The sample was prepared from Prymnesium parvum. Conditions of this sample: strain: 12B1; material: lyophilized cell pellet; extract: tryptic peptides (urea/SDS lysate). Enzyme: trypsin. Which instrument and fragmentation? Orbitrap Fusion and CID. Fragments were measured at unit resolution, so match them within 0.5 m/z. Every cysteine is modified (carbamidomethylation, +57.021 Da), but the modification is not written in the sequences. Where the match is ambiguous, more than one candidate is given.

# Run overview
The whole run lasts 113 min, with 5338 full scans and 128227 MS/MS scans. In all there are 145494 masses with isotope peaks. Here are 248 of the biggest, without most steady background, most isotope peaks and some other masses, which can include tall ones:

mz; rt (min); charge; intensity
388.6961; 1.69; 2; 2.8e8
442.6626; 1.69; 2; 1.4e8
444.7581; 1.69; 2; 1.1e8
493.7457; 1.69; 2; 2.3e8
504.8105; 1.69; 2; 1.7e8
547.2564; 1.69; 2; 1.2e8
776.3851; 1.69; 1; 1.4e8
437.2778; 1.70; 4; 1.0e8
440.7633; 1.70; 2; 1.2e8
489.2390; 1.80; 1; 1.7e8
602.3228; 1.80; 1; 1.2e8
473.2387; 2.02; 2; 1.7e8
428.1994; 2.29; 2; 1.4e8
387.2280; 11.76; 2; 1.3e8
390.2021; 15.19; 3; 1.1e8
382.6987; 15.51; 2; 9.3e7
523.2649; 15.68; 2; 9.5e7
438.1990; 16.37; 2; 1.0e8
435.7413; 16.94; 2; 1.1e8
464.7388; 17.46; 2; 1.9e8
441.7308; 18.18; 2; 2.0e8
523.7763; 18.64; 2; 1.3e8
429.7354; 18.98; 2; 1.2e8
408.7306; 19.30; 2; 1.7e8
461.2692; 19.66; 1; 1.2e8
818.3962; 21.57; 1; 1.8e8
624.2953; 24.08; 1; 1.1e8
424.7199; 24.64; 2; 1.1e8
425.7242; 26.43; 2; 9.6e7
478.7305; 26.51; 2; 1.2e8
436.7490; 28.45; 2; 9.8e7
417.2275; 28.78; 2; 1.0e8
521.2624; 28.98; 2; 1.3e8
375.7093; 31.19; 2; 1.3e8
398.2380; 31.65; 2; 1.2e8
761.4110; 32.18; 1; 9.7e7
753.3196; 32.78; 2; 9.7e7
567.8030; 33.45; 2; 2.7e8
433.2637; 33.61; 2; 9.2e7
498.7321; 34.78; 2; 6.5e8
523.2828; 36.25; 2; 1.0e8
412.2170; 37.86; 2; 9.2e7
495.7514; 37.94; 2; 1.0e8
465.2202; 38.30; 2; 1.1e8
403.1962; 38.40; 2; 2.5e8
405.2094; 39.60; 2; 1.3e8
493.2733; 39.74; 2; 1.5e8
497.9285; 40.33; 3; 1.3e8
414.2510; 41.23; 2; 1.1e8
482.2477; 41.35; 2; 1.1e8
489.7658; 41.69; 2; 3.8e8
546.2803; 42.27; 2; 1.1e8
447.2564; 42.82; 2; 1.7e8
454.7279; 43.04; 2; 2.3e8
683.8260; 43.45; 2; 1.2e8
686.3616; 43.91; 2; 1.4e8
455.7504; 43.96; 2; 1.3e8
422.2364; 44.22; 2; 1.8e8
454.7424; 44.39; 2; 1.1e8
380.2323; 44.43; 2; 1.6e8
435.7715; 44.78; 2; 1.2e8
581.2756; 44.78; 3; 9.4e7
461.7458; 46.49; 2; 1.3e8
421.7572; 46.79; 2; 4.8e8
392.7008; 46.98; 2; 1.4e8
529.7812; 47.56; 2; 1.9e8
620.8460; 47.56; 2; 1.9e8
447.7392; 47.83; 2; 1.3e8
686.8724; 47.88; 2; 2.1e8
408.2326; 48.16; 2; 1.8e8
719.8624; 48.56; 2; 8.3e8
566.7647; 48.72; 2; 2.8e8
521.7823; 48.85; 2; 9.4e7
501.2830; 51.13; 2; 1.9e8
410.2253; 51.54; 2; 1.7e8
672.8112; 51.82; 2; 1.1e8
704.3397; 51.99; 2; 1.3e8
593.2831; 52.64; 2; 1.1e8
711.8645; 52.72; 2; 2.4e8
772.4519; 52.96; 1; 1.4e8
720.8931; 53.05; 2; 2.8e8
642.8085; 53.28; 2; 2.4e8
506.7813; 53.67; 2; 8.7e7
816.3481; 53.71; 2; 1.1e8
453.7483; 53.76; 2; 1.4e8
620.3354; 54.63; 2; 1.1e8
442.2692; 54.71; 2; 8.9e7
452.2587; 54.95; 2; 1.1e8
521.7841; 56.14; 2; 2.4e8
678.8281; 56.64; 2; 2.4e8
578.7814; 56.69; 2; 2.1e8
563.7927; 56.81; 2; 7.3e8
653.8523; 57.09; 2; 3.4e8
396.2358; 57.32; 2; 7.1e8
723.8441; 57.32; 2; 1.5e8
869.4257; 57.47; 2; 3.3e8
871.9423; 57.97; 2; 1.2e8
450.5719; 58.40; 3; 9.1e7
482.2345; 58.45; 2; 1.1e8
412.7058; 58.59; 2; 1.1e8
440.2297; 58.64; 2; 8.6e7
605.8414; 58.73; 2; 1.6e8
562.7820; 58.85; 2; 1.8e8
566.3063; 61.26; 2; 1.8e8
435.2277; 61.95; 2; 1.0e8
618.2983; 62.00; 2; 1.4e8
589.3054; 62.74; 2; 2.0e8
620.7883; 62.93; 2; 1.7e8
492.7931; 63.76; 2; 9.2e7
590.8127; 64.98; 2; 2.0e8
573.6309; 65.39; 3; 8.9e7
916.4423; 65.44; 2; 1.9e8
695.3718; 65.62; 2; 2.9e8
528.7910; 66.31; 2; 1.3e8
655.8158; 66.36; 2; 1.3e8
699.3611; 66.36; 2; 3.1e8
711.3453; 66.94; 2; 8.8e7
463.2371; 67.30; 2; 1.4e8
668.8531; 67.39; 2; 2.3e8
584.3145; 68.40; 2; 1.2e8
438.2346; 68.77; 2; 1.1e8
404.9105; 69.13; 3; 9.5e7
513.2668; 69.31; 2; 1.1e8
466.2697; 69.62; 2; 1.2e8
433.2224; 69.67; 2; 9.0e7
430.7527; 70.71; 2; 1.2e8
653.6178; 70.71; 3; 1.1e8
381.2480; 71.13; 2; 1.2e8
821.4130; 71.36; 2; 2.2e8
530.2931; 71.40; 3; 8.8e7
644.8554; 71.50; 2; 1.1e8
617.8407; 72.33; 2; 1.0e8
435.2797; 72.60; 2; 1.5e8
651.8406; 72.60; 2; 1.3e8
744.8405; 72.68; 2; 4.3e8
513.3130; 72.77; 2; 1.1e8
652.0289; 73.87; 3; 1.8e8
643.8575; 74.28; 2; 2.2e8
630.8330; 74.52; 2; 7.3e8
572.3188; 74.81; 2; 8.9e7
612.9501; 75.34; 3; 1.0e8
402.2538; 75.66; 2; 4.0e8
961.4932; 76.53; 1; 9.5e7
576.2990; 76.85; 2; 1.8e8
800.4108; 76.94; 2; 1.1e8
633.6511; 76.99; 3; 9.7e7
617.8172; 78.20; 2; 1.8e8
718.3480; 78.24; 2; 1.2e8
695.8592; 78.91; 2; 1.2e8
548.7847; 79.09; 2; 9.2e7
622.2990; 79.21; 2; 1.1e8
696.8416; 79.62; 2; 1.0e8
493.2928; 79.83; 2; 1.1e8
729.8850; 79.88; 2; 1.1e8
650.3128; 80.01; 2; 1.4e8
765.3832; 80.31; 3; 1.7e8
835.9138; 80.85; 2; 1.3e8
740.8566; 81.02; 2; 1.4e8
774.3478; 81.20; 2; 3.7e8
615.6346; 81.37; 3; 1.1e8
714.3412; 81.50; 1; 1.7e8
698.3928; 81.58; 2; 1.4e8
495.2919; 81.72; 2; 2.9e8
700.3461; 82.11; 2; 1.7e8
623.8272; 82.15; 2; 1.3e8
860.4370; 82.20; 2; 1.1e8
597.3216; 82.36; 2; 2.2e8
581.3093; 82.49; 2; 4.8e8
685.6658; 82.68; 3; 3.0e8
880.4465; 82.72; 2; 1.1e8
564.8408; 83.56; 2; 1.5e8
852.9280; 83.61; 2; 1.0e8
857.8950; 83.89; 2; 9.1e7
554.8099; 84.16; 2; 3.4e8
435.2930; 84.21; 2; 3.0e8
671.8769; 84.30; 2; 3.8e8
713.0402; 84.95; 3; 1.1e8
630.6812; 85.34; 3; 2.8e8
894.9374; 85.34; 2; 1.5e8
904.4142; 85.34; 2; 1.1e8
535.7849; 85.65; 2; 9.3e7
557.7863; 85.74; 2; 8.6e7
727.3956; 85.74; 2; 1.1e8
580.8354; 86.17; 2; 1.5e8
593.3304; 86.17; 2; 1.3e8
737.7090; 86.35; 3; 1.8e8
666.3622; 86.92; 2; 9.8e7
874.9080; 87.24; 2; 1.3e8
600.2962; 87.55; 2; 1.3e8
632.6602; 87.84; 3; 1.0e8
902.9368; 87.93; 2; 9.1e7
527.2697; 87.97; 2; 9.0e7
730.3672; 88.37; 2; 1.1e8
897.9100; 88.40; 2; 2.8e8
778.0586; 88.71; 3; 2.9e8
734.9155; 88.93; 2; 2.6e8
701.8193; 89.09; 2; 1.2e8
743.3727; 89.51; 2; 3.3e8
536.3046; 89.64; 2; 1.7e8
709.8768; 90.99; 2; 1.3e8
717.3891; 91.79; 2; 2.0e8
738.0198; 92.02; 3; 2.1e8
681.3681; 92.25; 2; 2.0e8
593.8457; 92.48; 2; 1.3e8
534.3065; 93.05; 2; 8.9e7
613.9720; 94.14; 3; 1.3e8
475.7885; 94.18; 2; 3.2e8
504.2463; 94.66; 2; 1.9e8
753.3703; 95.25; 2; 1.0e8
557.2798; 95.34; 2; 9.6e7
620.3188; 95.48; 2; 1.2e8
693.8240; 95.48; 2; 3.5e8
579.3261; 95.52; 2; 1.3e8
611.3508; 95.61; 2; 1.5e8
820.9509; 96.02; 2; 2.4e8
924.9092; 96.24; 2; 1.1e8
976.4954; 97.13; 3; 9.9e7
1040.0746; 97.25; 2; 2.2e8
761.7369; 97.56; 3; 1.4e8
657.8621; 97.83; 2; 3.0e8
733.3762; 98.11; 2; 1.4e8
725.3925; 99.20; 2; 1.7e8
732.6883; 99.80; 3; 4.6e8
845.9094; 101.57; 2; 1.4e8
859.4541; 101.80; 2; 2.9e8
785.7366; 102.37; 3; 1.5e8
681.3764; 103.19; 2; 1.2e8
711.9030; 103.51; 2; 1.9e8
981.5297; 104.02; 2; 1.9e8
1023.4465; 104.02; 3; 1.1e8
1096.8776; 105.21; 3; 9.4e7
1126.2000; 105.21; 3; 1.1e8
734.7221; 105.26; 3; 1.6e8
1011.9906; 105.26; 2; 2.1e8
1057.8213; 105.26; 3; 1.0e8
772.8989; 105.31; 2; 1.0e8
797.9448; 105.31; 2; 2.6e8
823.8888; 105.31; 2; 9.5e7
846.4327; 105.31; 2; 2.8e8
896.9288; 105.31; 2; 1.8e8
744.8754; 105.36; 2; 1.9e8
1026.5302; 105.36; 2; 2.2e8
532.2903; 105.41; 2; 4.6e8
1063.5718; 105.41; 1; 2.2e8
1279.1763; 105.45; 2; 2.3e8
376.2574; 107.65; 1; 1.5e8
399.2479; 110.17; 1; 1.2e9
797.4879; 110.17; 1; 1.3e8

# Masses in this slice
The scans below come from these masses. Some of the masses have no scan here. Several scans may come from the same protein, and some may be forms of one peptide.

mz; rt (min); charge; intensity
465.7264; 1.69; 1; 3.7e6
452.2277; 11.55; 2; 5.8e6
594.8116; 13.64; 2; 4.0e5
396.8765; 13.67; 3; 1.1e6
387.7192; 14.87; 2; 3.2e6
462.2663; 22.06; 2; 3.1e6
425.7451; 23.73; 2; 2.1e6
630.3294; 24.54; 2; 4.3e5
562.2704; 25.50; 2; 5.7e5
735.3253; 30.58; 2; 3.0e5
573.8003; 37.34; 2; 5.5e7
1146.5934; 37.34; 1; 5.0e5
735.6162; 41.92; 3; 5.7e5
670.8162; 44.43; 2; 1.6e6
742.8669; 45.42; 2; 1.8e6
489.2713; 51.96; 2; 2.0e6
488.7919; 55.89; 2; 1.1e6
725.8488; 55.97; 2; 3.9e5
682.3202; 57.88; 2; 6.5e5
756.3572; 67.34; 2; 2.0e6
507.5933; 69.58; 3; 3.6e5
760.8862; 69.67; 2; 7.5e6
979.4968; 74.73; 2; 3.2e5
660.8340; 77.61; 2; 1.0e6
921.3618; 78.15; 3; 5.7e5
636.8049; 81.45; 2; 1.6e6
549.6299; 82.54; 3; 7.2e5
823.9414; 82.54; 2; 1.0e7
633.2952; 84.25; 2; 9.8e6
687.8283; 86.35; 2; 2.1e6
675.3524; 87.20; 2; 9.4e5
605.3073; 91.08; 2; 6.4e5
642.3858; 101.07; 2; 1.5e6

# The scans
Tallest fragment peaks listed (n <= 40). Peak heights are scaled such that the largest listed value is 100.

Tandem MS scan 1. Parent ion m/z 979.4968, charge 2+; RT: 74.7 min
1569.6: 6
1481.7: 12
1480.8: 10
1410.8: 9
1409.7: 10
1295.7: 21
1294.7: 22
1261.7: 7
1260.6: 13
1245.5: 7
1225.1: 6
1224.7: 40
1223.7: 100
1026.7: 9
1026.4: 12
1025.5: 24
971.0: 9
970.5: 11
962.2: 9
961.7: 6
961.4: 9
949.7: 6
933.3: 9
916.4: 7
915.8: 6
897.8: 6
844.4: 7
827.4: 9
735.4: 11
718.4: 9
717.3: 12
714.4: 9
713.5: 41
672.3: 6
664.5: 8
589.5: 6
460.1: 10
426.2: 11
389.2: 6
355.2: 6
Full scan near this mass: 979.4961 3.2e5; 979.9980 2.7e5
Proposed peptide: YQSVADAPTPTNPNITLR - 99%
Explained peaks: 389.2 -> y3; 713.5 -> y6; 827.4 -> y7; 1025.5 -> y9; 1223.7 -> y11; 1294.7 -> y12; 1409.7 -> y13; 1480.8 -> y14; 897.8 -> y17^2+; 664.5 -> b6; 735.4 -> b7; 933.3 -> b9; 1245.5 -> b12; 1569.6 -> b15; 460.1 -> b4-18; 717.3 -> b7-18; 916.4 -> b9-17; 970.5 -> prec-18^2+; 714.4 -> y6 M+1; 1026.4 -> y9 M+1; 1224.7 -> y11 M+1; 1295.7 -> y12 M+1; 1410.8 -> y13 M+1

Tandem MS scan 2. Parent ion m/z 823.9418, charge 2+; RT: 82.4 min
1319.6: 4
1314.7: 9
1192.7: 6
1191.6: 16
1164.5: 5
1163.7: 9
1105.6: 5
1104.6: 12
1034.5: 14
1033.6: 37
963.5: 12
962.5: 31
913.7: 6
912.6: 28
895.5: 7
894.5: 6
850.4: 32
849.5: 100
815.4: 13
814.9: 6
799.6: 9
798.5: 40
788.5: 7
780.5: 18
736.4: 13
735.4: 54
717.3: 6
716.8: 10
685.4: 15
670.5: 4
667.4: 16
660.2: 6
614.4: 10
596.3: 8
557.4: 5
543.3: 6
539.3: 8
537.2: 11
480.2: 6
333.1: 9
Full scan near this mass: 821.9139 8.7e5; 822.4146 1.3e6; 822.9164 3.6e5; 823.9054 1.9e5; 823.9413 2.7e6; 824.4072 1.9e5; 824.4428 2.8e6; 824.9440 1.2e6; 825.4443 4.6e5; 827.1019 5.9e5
Proposed peptide: TIIQSAAINPTGFSAR - 99%
Explained peaks: 333.1 -> y3; 480.2 -> y4; 537.2 -> y5; 735.4 -> y7; 849.5 -> y8; 962.5 -> y9; 1033.6 -> y10; 1104.6 -> y11; 1191.6 -> y12; 1319.6 -> y13; 660.2 -> y13^2+; 716.8 -> y14^2+; 543.3 -> b5; 614.4 -> b6; 685.4 -> b7; 798.5 -> b8; 912.6 -> b9; 1314.7 -> b13; 717.3 -> y7-18; 667.4 -> b7-18; 780.5 -> b8-18; 894.5 -> b9-18; 895.5 -> b9-17; 814.9 -> prec-18^2+; 736.4 -> y7 M+1; 799.6 -> b8 M+1; 850.4 -> y8 M+1; 913.7 -> b9 M+1; 963.5 -> y9 M+1; 1034.5 -> y10 M+1; 1105.6 -> y11 M+1; 1192.7 -> y12 M+1

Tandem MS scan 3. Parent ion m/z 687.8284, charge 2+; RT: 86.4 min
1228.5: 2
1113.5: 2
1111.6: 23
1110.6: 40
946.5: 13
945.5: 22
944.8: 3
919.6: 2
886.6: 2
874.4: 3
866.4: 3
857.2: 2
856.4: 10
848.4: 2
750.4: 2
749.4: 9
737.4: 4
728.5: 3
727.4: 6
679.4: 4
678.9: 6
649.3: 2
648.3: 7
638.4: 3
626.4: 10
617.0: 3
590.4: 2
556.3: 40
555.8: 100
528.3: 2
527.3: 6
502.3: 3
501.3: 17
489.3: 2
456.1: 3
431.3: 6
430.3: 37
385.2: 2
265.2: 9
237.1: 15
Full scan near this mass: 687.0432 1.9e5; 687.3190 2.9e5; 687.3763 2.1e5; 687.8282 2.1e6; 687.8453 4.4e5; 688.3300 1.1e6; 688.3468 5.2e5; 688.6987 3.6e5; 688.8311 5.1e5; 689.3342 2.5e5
Proposed peptide: TYPFEFTNVEK - 99%
Explained peaks: 489.3 -> y4; 590.4 -> y5; 737.4 -> y6; 866.4 -> y7; 1110.6 -> y9; 555.8 -> y9^2+; 265.2 -> b2; 638.4 -> b5; 886.6 -> b7; 1228.5 -> b10; 848.4 -> y7-18; 237.1 -> a2; 678.9 -> prec-18^2+; 1111.6 -> y9 M+1

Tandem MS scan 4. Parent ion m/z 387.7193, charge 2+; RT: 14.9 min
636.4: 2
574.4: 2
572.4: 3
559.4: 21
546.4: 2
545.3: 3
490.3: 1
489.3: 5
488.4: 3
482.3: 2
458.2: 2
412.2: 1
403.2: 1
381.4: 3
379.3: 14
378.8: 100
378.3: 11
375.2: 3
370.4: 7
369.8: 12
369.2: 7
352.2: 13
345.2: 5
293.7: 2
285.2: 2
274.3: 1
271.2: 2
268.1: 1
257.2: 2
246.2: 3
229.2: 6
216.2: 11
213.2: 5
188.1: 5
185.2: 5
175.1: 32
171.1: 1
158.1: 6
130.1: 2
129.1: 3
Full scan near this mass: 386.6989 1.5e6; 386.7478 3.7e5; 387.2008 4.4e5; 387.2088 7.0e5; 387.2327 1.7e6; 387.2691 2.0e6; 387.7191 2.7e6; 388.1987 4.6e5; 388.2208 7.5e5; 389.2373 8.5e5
Proposed peptide: none found

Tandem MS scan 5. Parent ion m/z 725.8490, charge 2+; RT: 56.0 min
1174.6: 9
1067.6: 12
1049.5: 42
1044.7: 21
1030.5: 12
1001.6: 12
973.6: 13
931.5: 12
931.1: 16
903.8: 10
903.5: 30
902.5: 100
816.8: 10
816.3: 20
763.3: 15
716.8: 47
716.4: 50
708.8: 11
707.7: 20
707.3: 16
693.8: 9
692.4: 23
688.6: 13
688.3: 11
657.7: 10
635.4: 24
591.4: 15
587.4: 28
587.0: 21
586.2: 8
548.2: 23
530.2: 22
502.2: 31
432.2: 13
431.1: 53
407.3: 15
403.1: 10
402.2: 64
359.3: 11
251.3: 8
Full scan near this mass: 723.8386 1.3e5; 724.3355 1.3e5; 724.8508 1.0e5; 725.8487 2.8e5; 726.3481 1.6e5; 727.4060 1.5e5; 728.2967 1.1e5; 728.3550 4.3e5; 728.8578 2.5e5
Proposed peptide: FMQIDGATGQPASK - 99%
Explained peaks: 402.2 -> y4; 530.2 -> y5; 587.4 -> y6; 688.6 -> y7; 816.3 -> y9; 931.5 -> y10; 1044.7 -> y11; 587.0 -> y12^2+; 407.3 -> b3; 635.4 -> b5; 692.4 -> b6; 763.3 -> b7; 1049.5 -> b10; 502.2 -> b4-18; 251.3 -> a2; 716.4 -> prec-18^2+; 403.1 -> y4 M+1

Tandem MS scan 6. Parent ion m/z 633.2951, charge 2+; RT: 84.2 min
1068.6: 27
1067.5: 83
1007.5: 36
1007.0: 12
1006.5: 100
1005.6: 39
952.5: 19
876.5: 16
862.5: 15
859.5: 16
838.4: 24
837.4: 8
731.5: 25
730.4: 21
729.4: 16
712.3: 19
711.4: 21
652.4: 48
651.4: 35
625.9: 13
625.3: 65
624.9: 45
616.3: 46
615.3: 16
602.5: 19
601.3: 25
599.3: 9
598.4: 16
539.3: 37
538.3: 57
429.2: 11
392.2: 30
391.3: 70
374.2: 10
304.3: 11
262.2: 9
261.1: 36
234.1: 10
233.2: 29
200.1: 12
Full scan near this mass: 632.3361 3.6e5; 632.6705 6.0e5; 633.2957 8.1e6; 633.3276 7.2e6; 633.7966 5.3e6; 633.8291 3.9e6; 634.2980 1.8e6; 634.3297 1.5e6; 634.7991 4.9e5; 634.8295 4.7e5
Proposed peptide: AQDNWLFSER - 99%
Explained peaks: 304.3 -> y2; 391.3 -> y3; 538.3 -> y4; 651.4 -> y5; 837.4 -> y6; 200.1 -> b2; 429.2 -> b4; 615.3 -> b5; 374.2 -> y3-17; 711.4 -> b6-17

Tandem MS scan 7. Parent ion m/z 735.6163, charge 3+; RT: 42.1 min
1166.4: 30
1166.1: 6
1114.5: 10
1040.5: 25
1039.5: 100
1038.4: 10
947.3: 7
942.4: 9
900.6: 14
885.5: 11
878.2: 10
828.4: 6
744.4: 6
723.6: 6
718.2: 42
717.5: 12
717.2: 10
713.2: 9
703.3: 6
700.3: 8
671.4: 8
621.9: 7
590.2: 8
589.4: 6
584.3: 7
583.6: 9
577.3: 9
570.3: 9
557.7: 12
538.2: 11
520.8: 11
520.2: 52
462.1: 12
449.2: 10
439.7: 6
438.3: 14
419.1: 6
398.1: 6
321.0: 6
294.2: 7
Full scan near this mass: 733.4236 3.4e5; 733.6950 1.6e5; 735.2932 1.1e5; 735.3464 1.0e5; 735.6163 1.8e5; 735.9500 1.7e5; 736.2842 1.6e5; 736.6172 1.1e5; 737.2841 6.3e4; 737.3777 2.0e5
Proposed peptide: ETACQQCCQPGGDCSTAFK - 99%
Explained peaks: 294.2 -> y2; 713.2 -> y6; 828.4 -> y7; 885.5 -> y8; 942.4 -> y9; 1039.5 -> y10; 520.2 -> y10^2+; 744.4 -> y13^2+; 462.1 -> b4; 590.2 -> b5; 718.2 -> b6; 878.2 -> b7; 439.7 -> b7^2+; 1166.4 -> b9; 583.6 -> b9^2+; 449.2 -> y4-17; 700.3 -> b6-18; 947.3 -> b17-18^2+; 1038.4 -> b8 or y18^2+; 1040.5 -> y10 M+1

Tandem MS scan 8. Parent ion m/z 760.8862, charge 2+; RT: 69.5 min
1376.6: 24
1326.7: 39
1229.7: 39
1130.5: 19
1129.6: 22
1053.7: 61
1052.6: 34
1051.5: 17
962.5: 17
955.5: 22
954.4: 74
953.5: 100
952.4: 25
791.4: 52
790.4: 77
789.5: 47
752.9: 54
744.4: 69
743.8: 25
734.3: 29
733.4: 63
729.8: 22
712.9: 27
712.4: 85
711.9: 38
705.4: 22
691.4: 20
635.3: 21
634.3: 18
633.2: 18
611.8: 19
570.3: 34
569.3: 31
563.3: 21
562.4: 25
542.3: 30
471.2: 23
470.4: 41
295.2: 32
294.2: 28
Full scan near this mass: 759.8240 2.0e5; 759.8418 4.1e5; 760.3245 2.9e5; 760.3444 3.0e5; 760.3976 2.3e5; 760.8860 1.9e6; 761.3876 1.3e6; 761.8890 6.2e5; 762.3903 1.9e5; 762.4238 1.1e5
Proposed peptide: VPSGEVYGGNPAVFK - 90%
Explained peaks: 294.2 -> y2; 789.5 -> y8; 1051.5 -> y10; 711.9 -> y14^2+; 470.4 -> b5; 569.3 -> b6

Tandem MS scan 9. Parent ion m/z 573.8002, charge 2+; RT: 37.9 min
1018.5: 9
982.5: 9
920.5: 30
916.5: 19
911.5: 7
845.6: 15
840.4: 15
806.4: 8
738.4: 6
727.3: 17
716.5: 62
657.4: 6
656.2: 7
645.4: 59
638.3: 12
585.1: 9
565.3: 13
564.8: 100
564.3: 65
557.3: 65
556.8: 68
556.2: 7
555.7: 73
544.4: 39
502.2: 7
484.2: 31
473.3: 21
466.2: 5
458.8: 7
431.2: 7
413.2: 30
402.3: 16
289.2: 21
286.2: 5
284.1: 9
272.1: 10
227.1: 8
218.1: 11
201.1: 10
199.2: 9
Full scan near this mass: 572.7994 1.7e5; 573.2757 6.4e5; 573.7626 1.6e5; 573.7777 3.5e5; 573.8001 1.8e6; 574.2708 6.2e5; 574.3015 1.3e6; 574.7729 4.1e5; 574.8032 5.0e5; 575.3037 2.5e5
Proposed peptide: ETAEATAALAAK - 99%
Explained peaks: 218.1 -> y2; 289.2 -> y3; 402.3 -> y4; 473.3 -> y5; 544.4 -> y6; 645.4 -> y7; 716.5 -> y8; 845.6 -> y9; 916.5 -> y10; 458.8 -> y10^2+; 431.2 -> b4; 502.2 -> b5; 201.1 -> y2-17; 272.1 -> y3-17; 284.1 -> b3-18; 413.2 -> b4-18; 484.2 -> b5-18; 656.2 -> b7-18; 727.3 -> b8-18; 840.4 -> b9-18; 911.5 -> b10-18; 982.5 -> b11-18; 564.8 -> prec-18^2+

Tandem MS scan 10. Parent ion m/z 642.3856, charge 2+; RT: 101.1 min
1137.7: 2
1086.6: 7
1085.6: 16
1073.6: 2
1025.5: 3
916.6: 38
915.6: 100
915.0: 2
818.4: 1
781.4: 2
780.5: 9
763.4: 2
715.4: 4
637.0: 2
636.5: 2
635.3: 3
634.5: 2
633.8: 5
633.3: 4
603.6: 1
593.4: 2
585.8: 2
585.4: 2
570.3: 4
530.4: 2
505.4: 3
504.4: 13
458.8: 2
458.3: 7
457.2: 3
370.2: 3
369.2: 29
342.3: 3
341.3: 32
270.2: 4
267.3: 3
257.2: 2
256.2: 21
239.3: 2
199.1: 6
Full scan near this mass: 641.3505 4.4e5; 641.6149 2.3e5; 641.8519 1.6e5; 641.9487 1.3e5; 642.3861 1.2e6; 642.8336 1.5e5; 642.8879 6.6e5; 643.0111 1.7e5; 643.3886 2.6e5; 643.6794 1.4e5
Proposed peptide: VVGLPTNVPFLK - 99%
Explained peaks: 504.4 -> y4; 818.4 -> y7; 915.6 -> y8; 458.3 -> y8^2+; 1085.6 -> y10; 199.1 -> b2; 256.2 -> b3; 369.2 -> b4; 780.5 -> b8; 1137.7 -> b11; 585.4 -> y5-18; 763.4 -> b8-17; 341.3 -> a4; 633.3 -> prec-18^2+; 370.2 -> b4 M+1; 505.4 -> y4 M+1; 781.4 -> b8 M+1; 916.6 -> y8 M+1; 1086.6 -> y10 M+1

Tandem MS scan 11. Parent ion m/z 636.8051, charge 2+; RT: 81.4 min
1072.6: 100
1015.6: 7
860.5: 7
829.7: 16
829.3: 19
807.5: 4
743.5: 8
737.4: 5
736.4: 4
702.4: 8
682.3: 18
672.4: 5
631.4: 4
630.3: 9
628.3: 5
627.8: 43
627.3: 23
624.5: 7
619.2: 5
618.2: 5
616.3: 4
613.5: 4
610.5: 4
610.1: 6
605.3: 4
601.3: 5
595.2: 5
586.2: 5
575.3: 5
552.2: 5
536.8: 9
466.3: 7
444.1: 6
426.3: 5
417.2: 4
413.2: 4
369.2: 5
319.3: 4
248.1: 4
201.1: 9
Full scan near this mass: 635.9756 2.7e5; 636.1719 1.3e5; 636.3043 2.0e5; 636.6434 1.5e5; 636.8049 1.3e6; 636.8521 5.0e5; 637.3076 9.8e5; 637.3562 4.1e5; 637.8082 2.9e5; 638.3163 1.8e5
Proposed peptide: SIGGEFSEFATK - 99%
Explained peaks: 248.1 -> y2; 319.3 -> y3; 466.3 -> y4; 595.2 -> y5; 682.3 -> y6; 829.3 -> y7; 1015.6 -> y9; 1072.6 -> y10; 536.8 -> y10^2+; 201.1 -> b2; 444.1 -> b5; 807.5 -> b8; 426.3 -> b5-18; 627.8 -> prec-18^2+

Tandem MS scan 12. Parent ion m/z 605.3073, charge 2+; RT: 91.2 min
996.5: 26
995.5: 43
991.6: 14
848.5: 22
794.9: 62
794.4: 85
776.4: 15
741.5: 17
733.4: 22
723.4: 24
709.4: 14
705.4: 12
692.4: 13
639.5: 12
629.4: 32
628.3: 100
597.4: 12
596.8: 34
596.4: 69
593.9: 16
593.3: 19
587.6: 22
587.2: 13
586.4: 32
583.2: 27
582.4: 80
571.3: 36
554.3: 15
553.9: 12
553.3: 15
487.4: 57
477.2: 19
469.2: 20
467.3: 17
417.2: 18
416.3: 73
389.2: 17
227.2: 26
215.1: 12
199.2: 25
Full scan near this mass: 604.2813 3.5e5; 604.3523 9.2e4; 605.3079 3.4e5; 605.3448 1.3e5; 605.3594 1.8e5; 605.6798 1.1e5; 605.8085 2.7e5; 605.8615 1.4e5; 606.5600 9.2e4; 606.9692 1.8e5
Proposed peptide: LTFDFVAPDGK - 99%
Explained peaks: 416.3 -> y4; 487.4 -> y5; 586.4 -> y6; 733.4 -> y7; 848.5 -> y8; 995.5 -> y9; 215.1 -> b2; 477.2 -> b4; 723.4 -> b6; 794.4 -> b7; 469.2 -> y5-18; 705.4 -> b6-18; 776.4 -> b7-18; 596.4 -> prec-18^2+; 417.2 -> y4 M+1; 587.2 -> y6 M+1; 996.5 -> y9 M+1

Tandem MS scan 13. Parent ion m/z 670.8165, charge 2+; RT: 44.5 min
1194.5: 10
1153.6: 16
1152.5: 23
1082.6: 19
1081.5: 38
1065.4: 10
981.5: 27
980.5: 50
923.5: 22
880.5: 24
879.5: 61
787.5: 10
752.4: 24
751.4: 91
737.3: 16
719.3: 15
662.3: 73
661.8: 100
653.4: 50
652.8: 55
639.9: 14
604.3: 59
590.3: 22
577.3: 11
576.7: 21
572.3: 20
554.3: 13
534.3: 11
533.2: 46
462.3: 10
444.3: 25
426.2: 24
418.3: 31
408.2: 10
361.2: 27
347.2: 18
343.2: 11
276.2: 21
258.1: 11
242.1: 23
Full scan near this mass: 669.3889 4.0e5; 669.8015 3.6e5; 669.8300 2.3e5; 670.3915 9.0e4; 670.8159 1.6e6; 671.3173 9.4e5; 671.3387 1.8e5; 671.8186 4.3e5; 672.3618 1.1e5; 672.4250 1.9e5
Proposed peptide: TSATTQFADAAEK - 99%
Explained peaks: 276.2 -> y2; 347.2 -> y3; 418.3 -> y4; 533.2 -> y5; 604.3 -> y6; 751.4 -> y7; 879.5 -> y8; 980.5 -> y9; 1081.5 -> y10; 1152.5 -> y11; 576.7 -> y11^2+; 361.2 -> b4; 462.3 -> b5; 590.3 -> b6; 737.3 -> b7; 923.5 -> b9; 1065.4 -> b11; 1194.5 -> b12; 258.1 -> y2-18; 242.1 -> b3-18; 343.2 -> b4-18; 444.3 -> b5-18; 572.3 -> b6-18; 719.3 -> b7-18; 661.8 -> prec-18^2+; 534.3 -> y5 M+1; 752.4 -> y7 M+1; 880.5 -> y8 M+1; 981.5 -> y9 M+1; 1082.6 -> y10 M+1; 1153.6 -> y11 M+1

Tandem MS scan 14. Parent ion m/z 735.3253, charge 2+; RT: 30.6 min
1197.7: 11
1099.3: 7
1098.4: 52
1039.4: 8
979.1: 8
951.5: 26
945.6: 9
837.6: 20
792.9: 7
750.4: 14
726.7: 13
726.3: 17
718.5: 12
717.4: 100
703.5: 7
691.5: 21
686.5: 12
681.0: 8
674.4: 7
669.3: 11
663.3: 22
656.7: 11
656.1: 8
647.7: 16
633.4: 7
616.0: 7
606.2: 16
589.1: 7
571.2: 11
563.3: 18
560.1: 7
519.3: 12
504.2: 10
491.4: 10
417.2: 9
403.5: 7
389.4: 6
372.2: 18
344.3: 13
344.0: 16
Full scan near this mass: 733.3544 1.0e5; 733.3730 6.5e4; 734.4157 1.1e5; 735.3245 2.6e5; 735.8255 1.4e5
Proposed peptide: ASNVFNSSGDESQK - 99%
Explained peaks: 491.4 -> y4; 606.2 -> y5; 663.3 -> y6; 750.4 -> y7; 837.6 -> y8; 951.5 -> y9; 1098.4 -> y10; 1197.7 -> y11; 656.7 -> y12^2+; 372.2 -> b4; 519.3 -> b5; 633.4 -> b6; 703.5 -> b7-17; 344.3 -> a4 or y3-18; 726.3 -> prec-18^2+; 1099.3 -> y10 M+1

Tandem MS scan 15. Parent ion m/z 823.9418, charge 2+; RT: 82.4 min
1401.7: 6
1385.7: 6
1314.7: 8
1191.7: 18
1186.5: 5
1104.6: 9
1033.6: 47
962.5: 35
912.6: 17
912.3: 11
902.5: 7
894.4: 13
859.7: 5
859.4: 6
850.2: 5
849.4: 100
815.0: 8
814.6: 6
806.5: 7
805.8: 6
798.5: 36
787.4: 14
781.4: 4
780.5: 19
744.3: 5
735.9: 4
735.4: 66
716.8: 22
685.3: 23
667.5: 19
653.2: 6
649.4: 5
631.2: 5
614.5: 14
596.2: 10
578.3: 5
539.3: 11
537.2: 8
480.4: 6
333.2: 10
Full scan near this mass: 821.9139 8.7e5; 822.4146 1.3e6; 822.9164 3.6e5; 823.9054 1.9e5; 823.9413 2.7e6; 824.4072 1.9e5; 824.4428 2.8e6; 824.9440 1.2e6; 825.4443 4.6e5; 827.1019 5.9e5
The same precursor as scan 2 and at about the same time. Recurring here: scan 2's y5, y7, y8, y9, y10, y11, y12 and y14^2+.
Proposed peptide: TIIQSAAINPTGFSAR - 99%
Explained peaks: 333.2 -> y3; 480.4 -> y4; 537.2 -> y5; 735.4 -> y7; 849.4 -> y8; 962.5 -> y9; 1033.6 -> y10; 1104.6 -> y11; 1191.7 -> y12; 716.8 -> y14^2+; 614.5 -> b6; 685.3 -> b7; 798.5 -> b8; 912.6 -> b9; 1314.7 -> b13; 1401.7 -> b14; 667.5 -> b7-18; 780.5 -> b8-18; 894.4 -> b9-18; 596.2 -> y12^2+ or b6-18; 815.0 -> prec-18^2+

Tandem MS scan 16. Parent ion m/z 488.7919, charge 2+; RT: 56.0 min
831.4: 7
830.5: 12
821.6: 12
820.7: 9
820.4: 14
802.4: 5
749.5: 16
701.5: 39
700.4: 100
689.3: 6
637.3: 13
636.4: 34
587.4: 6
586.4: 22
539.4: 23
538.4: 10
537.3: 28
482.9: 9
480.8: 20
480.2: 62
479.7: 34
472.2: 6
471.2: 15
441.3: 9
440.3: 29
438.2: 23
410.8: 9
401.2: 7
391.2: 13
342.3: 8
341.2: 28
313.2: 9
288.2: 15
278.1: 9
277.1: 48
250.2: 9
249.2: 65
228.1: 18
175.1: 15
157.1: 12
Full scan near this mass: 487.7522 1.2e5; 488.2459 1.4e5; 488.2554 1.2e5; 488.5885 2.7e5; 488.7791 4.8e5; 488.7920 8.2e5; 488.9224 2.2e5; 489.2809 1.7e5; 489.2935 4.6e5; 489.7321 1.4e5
Proposed peptide: GVALVVYQK - 99%
Explained peaks: 438.2 -> y3; 537.3 -> y4; 636.4 -> y5; 749.5 -> y6; 820.4 -> y7; 410.8 -> y7^2+; 157.1 -> b2; 228.1 -> b3; 341.2 -> b4; 440.3 -> b5; 539.4 -> b6; 830.5 -> b8; 480.2 -> prec-18^2+; 441.3 -> b5 M+1; 538.4 -> y4 M+1; 637.3 -> y5 M+1; 831.4 -> b8 M+1

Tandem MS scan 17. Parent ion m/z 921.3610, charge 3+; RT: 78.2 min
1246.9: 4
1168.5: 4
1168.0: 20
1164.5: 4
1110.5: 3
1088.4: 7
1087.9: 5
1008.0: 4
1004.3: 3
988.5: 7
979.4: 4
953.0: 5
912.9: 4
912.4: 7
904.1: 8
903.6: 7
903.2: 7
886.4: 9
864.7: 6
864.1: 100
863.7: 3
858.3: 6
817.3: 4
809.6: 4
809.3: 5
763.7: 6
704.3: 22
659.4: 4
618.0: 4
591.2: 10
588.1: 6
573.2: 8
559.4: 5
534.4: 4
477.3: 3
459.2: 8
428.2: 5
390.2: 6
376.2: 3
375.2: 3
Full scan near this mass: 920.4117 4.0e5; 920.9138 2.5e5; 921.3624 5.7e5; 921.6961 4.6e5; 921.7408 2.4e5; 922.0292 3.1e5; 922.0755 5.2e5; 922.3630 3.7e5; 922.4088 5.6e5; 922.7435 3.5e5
Proposed peptide: GDPGTCCGSVNMQSFCCPHFSTGAK - 90%
Explained peaks: 1164.5 -> y10; 886.4 -> y15^2+; 591.2 -> y15^3+; 979.4 -> y17^2+; 1008.0 -> y18^2+; 1087.9 -> y19^2+; 1168.0 -> y20^2+; 1246.9 -> y22^2+; 864.1 -> y23^3+; 428.2 -> b5; 588.1 -> b6

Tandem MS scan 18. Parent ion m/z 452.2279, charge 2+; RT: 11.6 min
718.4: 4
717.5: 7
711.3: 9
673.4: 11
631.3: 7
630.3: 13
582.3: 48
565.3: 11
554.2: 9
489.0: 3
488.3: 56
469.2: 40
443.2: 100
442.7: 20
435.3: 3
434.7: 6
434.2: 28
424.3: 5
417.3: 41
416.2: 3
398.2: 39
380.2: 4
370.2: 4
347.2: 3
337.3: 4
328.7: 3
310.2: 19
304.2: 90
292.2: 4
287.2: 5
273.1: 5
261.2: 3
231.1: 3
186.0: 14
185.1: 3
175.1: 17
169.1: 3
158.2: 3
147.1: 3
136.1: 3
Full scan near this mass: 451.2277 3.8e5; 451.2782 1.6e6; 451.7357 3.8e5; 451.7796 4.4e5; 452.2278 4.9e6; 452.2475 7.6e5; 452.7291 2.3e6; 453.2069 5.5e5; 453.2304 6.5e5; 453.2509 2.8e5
Proposed peptide: ETGQAIER - 98%
Explained peaks: 175.1 -> y1; 304.2 -> y2; 417.3 -> y3; 488.3 -> y4; 673.4 -> y6; 337.3 -> y6^2+; 231.1 -> b2; 416.2 -> b4; 158.2 -> y1-17; 287.2 -> y2-17; 398.2 -> b4-18; 469.2 -> b5-18; 582.3 -> b6-18; 711.3 -> b7-18; 443.2 -> prec-18^2+

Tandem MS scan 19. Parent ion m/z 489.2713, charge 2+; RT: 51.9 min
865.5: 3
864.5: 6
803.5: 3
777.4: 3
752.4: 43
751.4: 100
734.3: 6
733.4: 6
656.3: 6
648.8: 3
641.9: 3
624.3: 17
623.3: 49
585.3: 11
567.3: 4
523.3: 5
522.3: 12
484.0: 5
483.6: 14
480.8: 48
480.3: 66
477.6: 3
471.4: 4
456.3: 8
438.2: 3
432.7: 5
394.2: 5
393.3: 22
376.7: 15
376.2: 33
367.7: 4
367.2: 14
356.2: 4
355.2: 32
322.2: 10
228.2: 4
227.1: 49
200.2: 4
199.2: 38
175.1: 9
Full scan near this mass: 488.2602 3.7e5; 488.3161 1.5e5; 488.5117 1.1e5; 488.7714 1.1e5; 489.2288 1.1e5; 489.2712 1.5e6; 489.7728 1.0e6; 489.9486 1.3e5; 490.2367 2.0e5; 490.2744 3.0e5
Proposed peptide: ILQTEAFR - 99%
Explained peaks: 175.1 -> y1; 322.2 -> y2; 393.3 -> y3; 522.3 -> y4; 623.3 -> y5; 751.4 -> y6; 864.5 -> y7; 432.7 -> y7^2+; 227.1 -> b2; 355.2 -> b3; 456.3 -> b4; 585.3 -> b5; 656.3 -> b6; 803.5 -> b7; 733.4 -> y6-18; 367.2 -> y6-18^2+; 438.2 -> b4-18; 567.3 -> b5-18; 199.2 -> a2; 376.2 -> y6^2+ or y3-17; 480.3 -> prec-18^2+; 356.2 -> b3 M+1; 394.2 -> y3 M+1; 523.3 -> y4 M+1; 624.3 -> y5 M+1; 752.4 -> y6 M+1; 865.5 -> y7 M+1

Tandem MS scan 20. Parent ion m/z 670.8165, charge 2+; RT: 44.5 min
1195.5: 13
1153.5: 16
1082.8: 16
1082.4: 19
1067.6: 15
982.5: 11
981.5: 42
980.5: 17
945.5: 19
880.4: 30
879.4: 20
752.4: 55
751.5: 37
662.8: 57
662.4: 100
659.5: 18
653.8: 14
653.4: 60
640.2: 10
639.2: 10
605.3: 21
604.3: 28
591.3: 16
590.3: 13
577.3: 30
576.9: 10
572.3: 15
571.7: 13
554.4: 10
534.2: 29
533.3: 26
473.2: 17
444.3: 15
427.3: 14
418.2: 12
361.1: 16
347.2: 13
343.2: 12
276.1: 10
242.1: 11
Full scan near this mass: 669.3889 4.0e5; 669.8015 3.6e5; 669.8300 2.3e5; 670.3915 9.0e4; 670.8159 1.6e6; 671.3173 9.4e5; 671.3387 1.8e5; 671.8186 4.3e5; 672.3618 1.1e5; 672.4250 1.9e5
The same precursor as scan 13 and at about the same time. Recurring here: scan 13's y3, y4, y5, y6, y7, y8, y9 and y11^2+.
Proposed peptide: TSATTQFADAAEK - 99%
Explained peaks: 276.1 -> y2; 347.2 -> y3; 418.2 -> y4; 533.3 -> y5; 604.3 -> y6; 751.5 -> y7; 879.4 -> y8; 980.5 -> y9; 576.9 -> y11^2+; 361.1 -> b4; 590.3 -> b6; 242.1 -> b3-18; 343.2 -> b4-18; 444.3 -> b5-18; 572.3 -> b6-18

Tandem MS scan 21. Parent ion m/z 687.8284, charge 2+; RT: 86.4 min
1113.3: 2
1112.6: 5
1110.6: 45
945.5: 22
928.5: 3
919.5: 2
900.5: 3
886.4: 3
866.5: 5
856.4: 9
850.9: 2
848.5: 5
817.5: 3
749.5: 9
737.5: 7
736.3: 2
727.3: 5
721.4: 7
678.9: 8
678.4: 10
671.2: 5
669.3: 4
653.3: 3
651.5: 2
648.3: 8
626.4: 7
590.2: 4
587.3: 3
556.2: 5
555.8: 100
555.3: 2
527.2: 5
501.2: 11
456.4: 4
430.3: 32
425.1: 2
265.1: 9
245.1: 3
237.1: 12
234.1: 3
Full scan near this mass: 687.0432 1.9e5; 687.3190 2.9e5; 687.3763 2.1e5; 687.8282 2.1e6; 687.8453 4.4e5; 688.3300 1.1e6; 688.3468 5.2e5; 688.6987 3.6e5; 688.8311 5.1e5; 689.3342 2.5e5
Same precursor as scan 3 and at about the same time. Recurring here: scan 3's b2, b7, y5, y6, y7, y9 and y9^2+.
Proposed peptide: TYPFEFTNVEK - 99%
Explained peaks: 590.2 -> y5; 737.5 -> y6; 866.5 -> y7; 1110.6 -> y9; 555.8 -> y9^2+; 265.1 -> b2; 886.4 -> b7; 848.5 -> y7-18; 237.1 -> a2; 678.9 -> prec-18^2+

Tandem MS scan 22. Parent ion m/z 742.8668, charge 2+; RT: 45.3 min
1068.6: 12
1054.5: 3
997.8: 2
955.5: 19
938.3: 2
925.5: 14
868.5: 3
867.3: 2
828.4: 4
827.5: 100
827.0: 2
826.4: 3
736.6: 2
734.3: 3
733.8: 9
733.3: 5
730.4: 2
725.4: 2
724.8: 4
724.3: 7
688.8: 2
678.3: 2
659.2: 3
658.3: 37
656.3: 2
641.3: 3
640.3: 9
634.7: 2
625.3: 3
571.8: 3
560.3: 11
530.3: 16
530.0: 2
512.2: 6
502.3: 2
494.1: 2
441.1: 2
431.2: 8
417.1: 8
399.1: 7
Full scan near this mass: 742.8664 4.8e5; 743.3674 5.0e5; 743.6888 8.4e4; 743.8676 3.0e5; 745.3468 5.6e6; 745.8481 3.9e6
Proposed peptide: SEAELQPAVEGAQR - 99%
Explained peaks: 431.2 -> y4; 560.3 -> y5; 730.4 -> y7; 827.5 -> y8; 955.5 -> y9; 1068.6 -> y10; 417.1 -> b4; 530.3 -> b5; 658.3 -> b6; 826.4 -> b8; 925.5 -> b9; 1054.5 -> b10; 399.1 -> b4-18; 512.2 -> b5-18; 640.3 -> b6-18; 502.3 -> a5; 733.8 -> prec-18^2+; 828.4 -> y8 M+1

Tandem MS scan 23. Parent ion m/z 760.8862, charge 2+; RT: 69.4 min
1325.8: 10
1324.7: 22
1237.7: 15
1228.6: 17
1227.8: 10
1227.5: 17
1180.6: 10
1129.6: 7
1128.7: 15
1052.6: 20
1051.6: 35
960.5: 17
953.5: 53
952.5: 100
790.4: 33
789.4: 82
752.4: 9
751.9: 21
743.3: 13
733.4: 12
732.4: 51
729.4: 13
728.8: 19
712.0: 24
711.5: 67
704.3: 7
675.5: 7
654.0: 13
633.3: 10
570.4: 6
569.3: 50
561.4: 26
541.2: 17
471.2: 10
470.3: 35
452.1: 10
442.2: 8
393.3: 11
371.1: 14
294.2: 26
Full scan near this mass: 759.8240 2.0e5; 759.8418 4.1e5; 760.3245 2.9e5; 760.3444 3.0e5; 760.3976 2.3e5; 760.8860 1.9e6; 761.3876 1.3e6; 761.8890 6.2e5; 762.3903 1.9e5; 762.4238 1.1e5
The same precursor as scan 8 and at about the same time. Shared peaks include scan 8's b5, b6, y2, y8, y10 and y14^2+.
Proposed peptide: VPSGEVYGGNPAVFK - 99%
Explained peaks: 294.2 -> y2; 393.3 -> y3; 561.4 -> y5; 675.5 -> y6; 732.4 -> y7; 789.4 -> y8; 952.5 -> y9; 1051.6 -> y10; 1180.6 -> y11; 1237.7 -> y12; 1324.7 -> y13; 711.5 -> y14^2+; 470.3 -> b5; 569.3 -> b6; 960.5 -> b10; 1128.7 -> b12; 1227.5 -> b13; 654.0 -> y13-18^2+; 452.1 -> b5-18; 442.2 -> a5; 541.2 -> a6; 704.3 -> a7; 751.9 -> prec-18^2+; 471.2 -> b5 M+1; 570.4 -> b6 M+1; 733.4 -> y7 M+1; 790.4 -> y8 M+1; 953.5 -> y9 M+1; 1052.6 -> y10 M+1; 1129.6 -> b12 M+1; 1325.8 -> y13 M+1

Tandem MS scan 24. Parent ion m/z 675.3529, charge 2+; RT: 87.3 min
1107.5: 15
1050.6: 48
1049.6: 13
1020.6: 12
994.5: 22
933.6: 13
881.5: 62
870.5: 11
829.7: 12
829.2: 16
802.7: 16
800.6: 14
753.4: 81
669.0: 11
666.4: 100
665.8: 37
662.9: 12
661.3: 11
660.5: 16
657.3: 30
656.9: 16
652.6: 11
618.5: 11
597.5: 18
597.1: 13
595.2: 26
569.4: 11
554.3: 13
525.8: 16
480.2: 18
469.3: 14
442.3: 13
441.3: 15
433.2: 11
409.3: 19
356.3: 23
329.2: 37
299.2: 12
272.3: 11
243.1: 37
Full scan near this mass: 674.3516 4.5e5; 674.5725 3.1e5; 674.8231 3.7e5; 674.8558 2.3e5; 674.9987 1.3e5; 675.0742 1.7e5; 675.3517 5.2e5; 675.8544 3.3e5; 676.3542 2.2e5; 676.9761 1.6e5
Proposed peptide: LELLQSADASFR - 99%
Explained peaks: 409.3 -> y3; 480.2 -> y4; 595.2 -> y5; 753.4 -> y7; 881.5 -> y8; 994.5 -> y9; 1107.5 -> y10; 554.3 -> y10^2+; 243.1 -> b2; 356.3 -> b3; 469.3 -> b4; 597.5 -> b5; 870.5 -> b8; 569.4 -> a5; 441.3 -> a4 or y8^2+

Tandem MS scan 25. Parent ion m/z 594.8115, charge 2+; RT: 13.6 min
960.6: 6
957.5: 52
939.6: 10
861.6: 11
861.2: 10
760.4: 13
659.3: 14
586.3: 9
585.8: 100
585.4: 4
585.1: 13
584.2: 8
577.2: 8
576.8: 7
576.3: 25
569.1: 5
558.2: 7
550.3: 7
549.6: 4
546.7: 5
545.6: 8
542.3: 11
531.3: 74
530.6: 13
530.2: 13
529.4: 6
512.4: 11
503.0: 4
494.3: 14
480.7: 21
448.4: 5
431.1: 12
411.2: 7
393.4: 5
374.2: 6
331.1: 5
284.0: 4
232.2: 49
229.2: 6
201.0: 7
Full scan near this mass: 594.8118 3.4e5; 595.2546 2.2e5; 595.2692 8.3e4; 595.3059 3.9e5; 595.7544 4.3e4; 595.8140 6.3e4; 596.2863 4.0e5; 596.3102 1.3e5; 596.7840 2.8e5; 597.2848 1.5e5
Proposed peptide: EVVTTKPSDGR - 99%
Explained peaks: 232.2 -> y2; 531.3 -> y5; 659.3 -> y6; 760.4 -> y7; 861.6 -> y8; 431.1 -> y8^2+; 960.6 -> y9; 480.7 -> y9^2+; 530.6 -> y10^2+; 229.2 -> b2; 530.2 -> b5; 957.5 -> b9; 411.2 -> b4-18; 512.4 -> b5-18; 939.6 -> b9-18; 201.0 -> a2; 585.8 -> prec-18^2+

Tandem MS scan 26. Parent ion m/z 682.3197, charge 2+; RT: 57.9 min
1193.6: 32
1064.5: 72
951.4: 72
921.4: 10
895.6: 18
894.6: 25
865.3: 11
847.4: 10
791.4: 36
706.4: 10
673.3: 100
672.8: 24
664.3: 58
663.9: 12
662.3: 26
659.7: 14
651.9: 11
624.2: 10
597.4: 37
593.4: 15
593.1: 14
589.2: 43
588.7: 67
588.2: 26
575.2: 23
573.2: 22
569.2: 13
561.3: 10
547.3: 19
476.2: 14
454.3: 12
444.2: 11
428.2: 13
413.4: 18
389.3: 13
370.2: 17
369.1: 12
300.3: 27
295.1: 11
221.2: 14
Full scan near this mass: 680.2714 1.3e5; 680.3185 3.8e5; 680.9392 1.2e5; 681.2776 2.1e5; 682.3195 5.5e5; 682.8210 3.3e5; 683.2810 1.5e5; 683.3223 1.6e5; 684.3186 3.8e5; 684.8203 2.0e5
Proposed peptide: AVELCEDGTELK - 99%
Explained peaks: 389.3 -> y3; 547.3 -> y5; 662.3 -> y6; 791.4 -> y7; 951.4 -> y8; 476.2 -> y8^2+; 1064.5 -> y9; 1193.6 -> y10; 597.4 -> y10^2+; 300.3 -> b3; 573.2 -> b5; 673.3 -> prec-18^2+

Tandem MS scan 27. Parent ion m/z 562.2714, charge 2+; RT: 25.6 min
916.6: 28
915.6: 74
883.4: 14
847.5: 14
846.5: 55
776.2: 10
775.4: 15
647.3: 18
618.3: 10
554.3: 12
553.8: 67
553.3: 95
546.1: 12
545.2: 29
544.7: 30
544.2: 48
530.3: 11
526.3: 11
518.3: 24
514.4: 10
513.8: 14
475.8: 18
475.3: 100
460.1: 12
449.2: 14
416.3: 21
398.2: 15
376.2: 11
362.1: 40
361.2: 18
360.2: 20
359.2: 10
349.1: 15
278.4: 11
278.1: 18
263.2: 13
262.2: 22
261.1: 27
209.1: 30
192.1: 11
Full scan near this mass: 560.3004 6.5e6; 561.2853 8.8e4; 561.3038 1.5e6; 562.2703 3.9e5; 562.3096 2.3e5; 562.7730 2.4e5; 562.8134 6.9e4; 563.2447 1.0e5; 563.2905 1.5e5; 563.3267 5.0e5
Proposed peptide: YNAQEAAASAK - 80%
Explained peaks: 376.2 -> y4; 518.3 -> y6; 647.3 -> y7; 775.4 -> y8; 846.5 -> y9; 278.1 -> b2; 349.1 -> b3; 359.2 -> y4-17; 261.1 -> b2-17; 460.1 -> b4-17; 449.2 -> a4; 553.3 -> prec-18^2+; 847.5 -> y9 M+1

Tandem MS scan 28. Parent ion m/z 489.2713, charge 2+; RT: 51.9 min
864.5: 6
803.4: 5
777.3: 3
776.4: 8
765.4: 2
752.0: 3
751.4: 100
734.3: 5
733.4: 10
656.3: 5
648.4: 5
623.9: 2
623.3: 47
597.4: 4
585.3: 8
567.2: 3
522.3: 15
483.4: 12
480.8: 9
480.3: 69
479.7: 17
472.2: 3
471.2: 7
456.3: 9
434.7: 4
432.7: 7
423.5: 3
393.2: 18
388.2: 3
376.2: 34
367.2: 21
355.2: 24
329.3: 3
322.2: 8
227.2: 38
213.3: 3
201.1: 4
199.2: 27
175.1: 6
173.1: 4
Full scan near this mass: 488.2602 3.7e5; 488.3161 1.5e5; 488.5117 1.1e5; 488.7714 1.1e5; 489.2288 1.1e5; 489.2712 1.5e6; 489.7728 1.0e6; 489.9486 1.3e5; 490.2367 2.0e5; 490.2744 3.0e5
Same precursor as scan 19 and at about the same time. Shared peaks include that scan's y1, y2, y3, y4, y5, y6, y7 and y7^2+.
Proposed peptide: ILQTEAFR - 99%
Explained peaks: 175.1 -> y1; 322.2 -> y2; 393.2 -> y3; 522.3 -> y4; 623.3 -> y5; 751.4 -> y6; 864.5 -> y7; 432.7 -> y7^2+; 227.2 -> b2; 355.2 -> b3; 456.3 -> b4; 585.3 -> b5; 656.3 -> b6; 803.4 -> b7; 733.4 -> y6-18; 367.2 -> y6-18^2+; 567.2 -> b5-18; 199.2 -> a2; 376.2 -> y6^2+ or y3-17; 480.3 -> prec-18^2+

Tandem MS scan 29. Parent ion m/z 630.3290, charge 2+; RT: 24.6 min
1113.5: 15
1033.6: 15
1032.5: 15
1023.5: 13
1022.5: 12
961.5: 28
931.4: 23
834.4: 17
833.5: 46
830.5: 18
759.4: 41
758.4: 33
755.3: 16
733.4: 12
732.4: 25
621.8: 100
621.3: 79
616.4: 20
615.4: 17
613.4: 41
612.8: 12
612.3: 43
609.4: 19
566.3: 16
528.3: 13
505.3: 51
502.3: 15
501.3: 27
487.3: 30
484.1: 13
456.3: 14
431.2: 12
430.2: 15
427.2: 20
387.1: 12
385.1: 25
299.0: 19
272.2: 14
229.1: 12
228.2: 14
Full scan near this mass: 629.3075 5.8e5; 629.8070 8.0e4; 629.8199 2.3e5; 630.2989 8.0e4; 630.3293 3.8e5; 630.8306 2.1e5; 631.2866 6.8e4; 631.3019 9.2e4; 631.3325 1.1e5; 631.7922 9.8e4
Proposed peptide: AGVAQTVQTEQK - 99%
Explained peaks: 505.3 -> y4; 732.4 -> y6; 833.5 -> y7; 961.5 -> y8; 1032.5 -> y9; 566.3 -> y10^2+; 228.2 -> b3; 299.0 -> b4; 427.2 -> b5; 528.3 -> b6; 755.3 -> b8; 1113.5 -> b11; 387.1 -> y3-17; 487.3 -> y4-18; 615.4 -> y5-18; 616.4 -> y5-17; 609.4 -> b7-18; 621.3 -> prec-18^2+; 733.4 -> y6 M+1; 834.4 -> y7 M+1

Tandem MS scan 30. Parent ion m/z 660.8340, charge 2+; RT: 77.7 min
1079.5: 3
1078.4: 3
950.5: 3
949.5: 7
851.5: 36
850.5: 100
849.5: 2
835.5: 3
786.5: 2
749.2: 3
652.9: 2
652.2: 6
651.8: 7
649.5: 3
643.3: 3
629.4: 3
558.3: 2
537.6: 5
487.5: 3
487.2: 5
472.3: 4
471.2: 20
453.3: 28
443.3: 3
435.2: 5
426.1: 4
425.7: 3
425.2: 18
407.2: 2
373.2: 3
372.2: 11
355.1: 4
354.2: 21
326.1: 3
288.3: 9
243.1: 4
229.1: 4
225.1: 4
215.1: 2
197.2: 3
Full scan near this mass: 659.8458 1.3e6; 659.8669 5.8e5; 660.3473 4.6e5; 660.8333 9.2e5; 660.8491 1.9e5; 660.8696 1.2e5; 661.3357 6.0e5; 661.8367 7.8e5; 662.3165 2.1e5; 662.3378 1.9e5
Proposed peptide: ELEVPGELYGSK - 90%
Explained peaks: 850.5 -> y8; 425.7 -> y8^2+; 949.5 -> y9; 243.1 -> b2; 372.2 -> b3; 471.2 -> b4; 225.1 -> b2-18; 354.2 -> b3-18; 453.3 -> b4-18; 849.5 -> b8-18; 215.1 -> a2; 443.3 -> a4; 651.8 -> prec-18^2+; 373.2 -> b3 M+1; 472.3 -> b4 M+1; 851.5 -> y8 M+1; 950.5 -> y9 M+1

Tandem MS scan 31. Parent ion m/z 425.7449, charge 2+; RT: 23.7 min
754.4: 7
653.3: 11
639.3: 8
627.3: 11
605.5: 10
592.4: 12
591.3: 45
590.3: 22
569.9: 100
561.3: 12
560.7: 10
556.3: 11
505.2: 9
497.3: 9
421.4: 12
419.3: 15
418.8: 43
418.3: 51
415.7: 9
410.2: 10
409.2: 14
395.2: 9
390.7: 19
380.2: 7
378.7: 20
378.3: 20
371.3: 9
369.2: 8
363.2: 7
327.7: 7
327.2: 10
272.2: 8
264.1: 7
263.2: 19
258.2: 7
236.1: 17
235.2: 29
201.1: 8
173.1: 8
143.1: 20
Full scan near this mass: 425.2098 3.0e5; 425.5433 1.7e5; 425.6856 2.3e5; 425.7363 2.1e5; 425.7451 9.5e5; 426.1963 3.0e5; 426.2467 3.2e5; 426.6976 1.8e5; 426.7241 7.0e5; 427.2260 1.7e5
Proposed peptide: RTLAYAR - 40%
Explained peaks: 409.2 -> y3; 258.2 -> b2; 371.3 -> b3; 605.5 -> b5

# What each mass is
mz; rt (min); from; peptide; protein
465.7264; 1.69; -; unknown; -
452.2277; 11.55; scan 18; ETGQAIER; Gamma carbonic anhydrase (A0AB34IU48)
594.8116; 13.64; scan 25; EVVTTKPSDGR; Vacuolar protein sorting-associated protein 26 (A0AB34K544)
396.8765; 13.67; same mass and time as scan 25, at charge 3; EVVTTKPSDGR; Vacuolar protein sorting-associated protein 26 (A0AB34K544)
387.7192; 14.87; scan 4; unknown; -
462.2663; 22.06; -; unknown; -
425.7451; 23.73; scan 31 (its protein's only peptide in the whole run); RTLAYAR (only a guess); CHK kinase-like domain-containing protein (A0AB34JJL3), if the peptide is right (rests on one peptide)
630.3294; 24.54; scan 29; AGVAQTVQTEQK; Structural maintenance of chromosomes protein 5 (A0AB34IH05)
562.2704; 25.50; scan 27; YNAQEAAASAK (uncertain); Structural maintenance of chromosomes protein 5 (A0AB34IH05), if the peptide is right
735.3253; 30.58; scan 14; ASNVFNSSGDESQK; Structural maintenance of chromosomes protein 5 (A0AB34IH05)
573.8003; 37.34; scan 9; ETAEATAALAAK; Gamma carbonic anhydrase (A0AB34IU48)
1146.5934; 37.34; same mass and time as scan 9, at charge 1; ETAEATAALAAK; Gamma carbonic anhydrase (A0AB34IU48)
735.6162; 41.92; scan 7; ETACQQCCQPGGDCSTAFK; Uncharacterized protein (A0AB34JWJ4)
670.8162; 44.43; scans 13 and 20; TSATTQFADAAEK; Uncharacterized protein (A0AB34K2U5)
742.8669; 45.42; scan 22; SEAELQPAVEGAQR; Uncharacterized protein (A0AB34J781)
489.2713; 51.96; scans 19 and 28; ILQTEAFR; Uncharacterized protein (A0AB34J781)
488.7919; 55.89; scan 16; GVALVVYQK; RRM domain-containing protein (A0AB34IC98)
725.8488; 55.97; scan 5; FMQIDGATGQPASK; PH domain-containing protein (A0AB34K7Z4)
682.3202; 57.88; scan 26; AVELCEDGTELK; PH domain-containing protein (A0AB34K7Z4)
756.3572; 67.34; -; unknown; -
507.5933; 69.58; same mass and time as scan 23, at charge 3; VPSGEVYGGNPAVFK; Gamma carbonic anhydrase (A0AB34IU48)
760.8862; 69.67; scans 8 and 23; VPSGEVYGGNPAVFK; Gamma carbonic anhydrase (A0AB34IU48)
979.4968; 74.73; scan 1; YQSVADAPTPTNPNITLR; Heme-binding protein 2 (A0AB34K0H8)
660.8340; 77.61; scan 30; ELEVPGELYGSK; Vacuolar protein sorting-associated protein 26 (A0AB34K544)
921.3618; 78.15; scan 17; GDPGTCCGSVNMQSFCCPHFSTGAK; Uncharacterized protein (A0AB34JWJ4)
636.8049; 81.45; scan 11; SIGGEFSEFATK; Uncharacterized protein (A0AB34K2U5)
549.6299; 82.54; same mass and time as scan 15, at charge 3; TIIQSAAINPTGFSAR; Gamma carbonic anhydrase (A0AB34IU48)
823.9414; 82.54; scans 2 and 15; TIIQSAAINPTGFSAR; Gamma carbonic anhydrase (A0AB34IU48)
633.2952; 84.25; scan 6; AQDNWLFSER; Gamma carbonic anhydrase (A0AB34IU48)
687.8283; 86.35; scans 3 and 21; TYPFEFTNVEK; Vacuolar protein sorting-associated protein 26 (A0AB34K544)
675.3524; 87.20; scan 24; LELLQSADASFR; Uncharacterized protein (A0AB34J781)
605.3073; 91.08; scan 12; LTFDFVAPDGK; Uncharacterized protein (A0AB34K2U5)
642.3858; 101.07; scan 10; VVGLPTNVPFLK; Uncharacterized protein (A0AB34J781)

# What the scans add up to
- Scans 2, 6, 8, 9, 15, 18 and 23: 5 peptides of Gamma carbonic anhydrase (AB1Y20_008146, A0AB34IU48). These scans cover residues 30-37, 42-51, 117-132, 188-202 and 215-226 of its 252 residues.
- Scans 3, 21, 25 and 30: 3 peptides of Vacuolar protein sorting-associated protein 26 (AB1Y20_009644, A0AB34K544). These scans cover residues 27-37 and 97-119 of its 301 residues.
- Scans 5 and 26: 2 peptides of PH domain-containing protein (AB1Y20_001513, A0AB34K7Z4). These scans cover residues 273-286 and 297-308 of its 685 residues.
- Scans 7 and 17: 2 peptides of Uncharacterized protein (AB1Y20_020876, A0AB34JWJ4). These scans cover residues 20-63 of its 241 residues.
- Scans 10, 19, 22, 24 and 28: 4 peptides of Uncharacterized protein (AB1Y20_003520, A0AB34J781). These scans cover residues 177-190, 434-445, 447-454 and 587-598 of its 733 residues.
- Scans 11, 12, 13 and 20: 3 peptides of Uncharacterized protein (AB1Y20_009717, A0AB34K2U5). These scans cover residues 70-80, 207-219 and 225-236 of its 248 residues.
- Scans 14 and 29: 2 peptides of Structural maintenance of chromosomes protein 5 (AB1Y20_013974, A0AB34IH05). These scans cover residues 207-218 and 639-652 of its 1085 residues. Scan 27 may belong here too.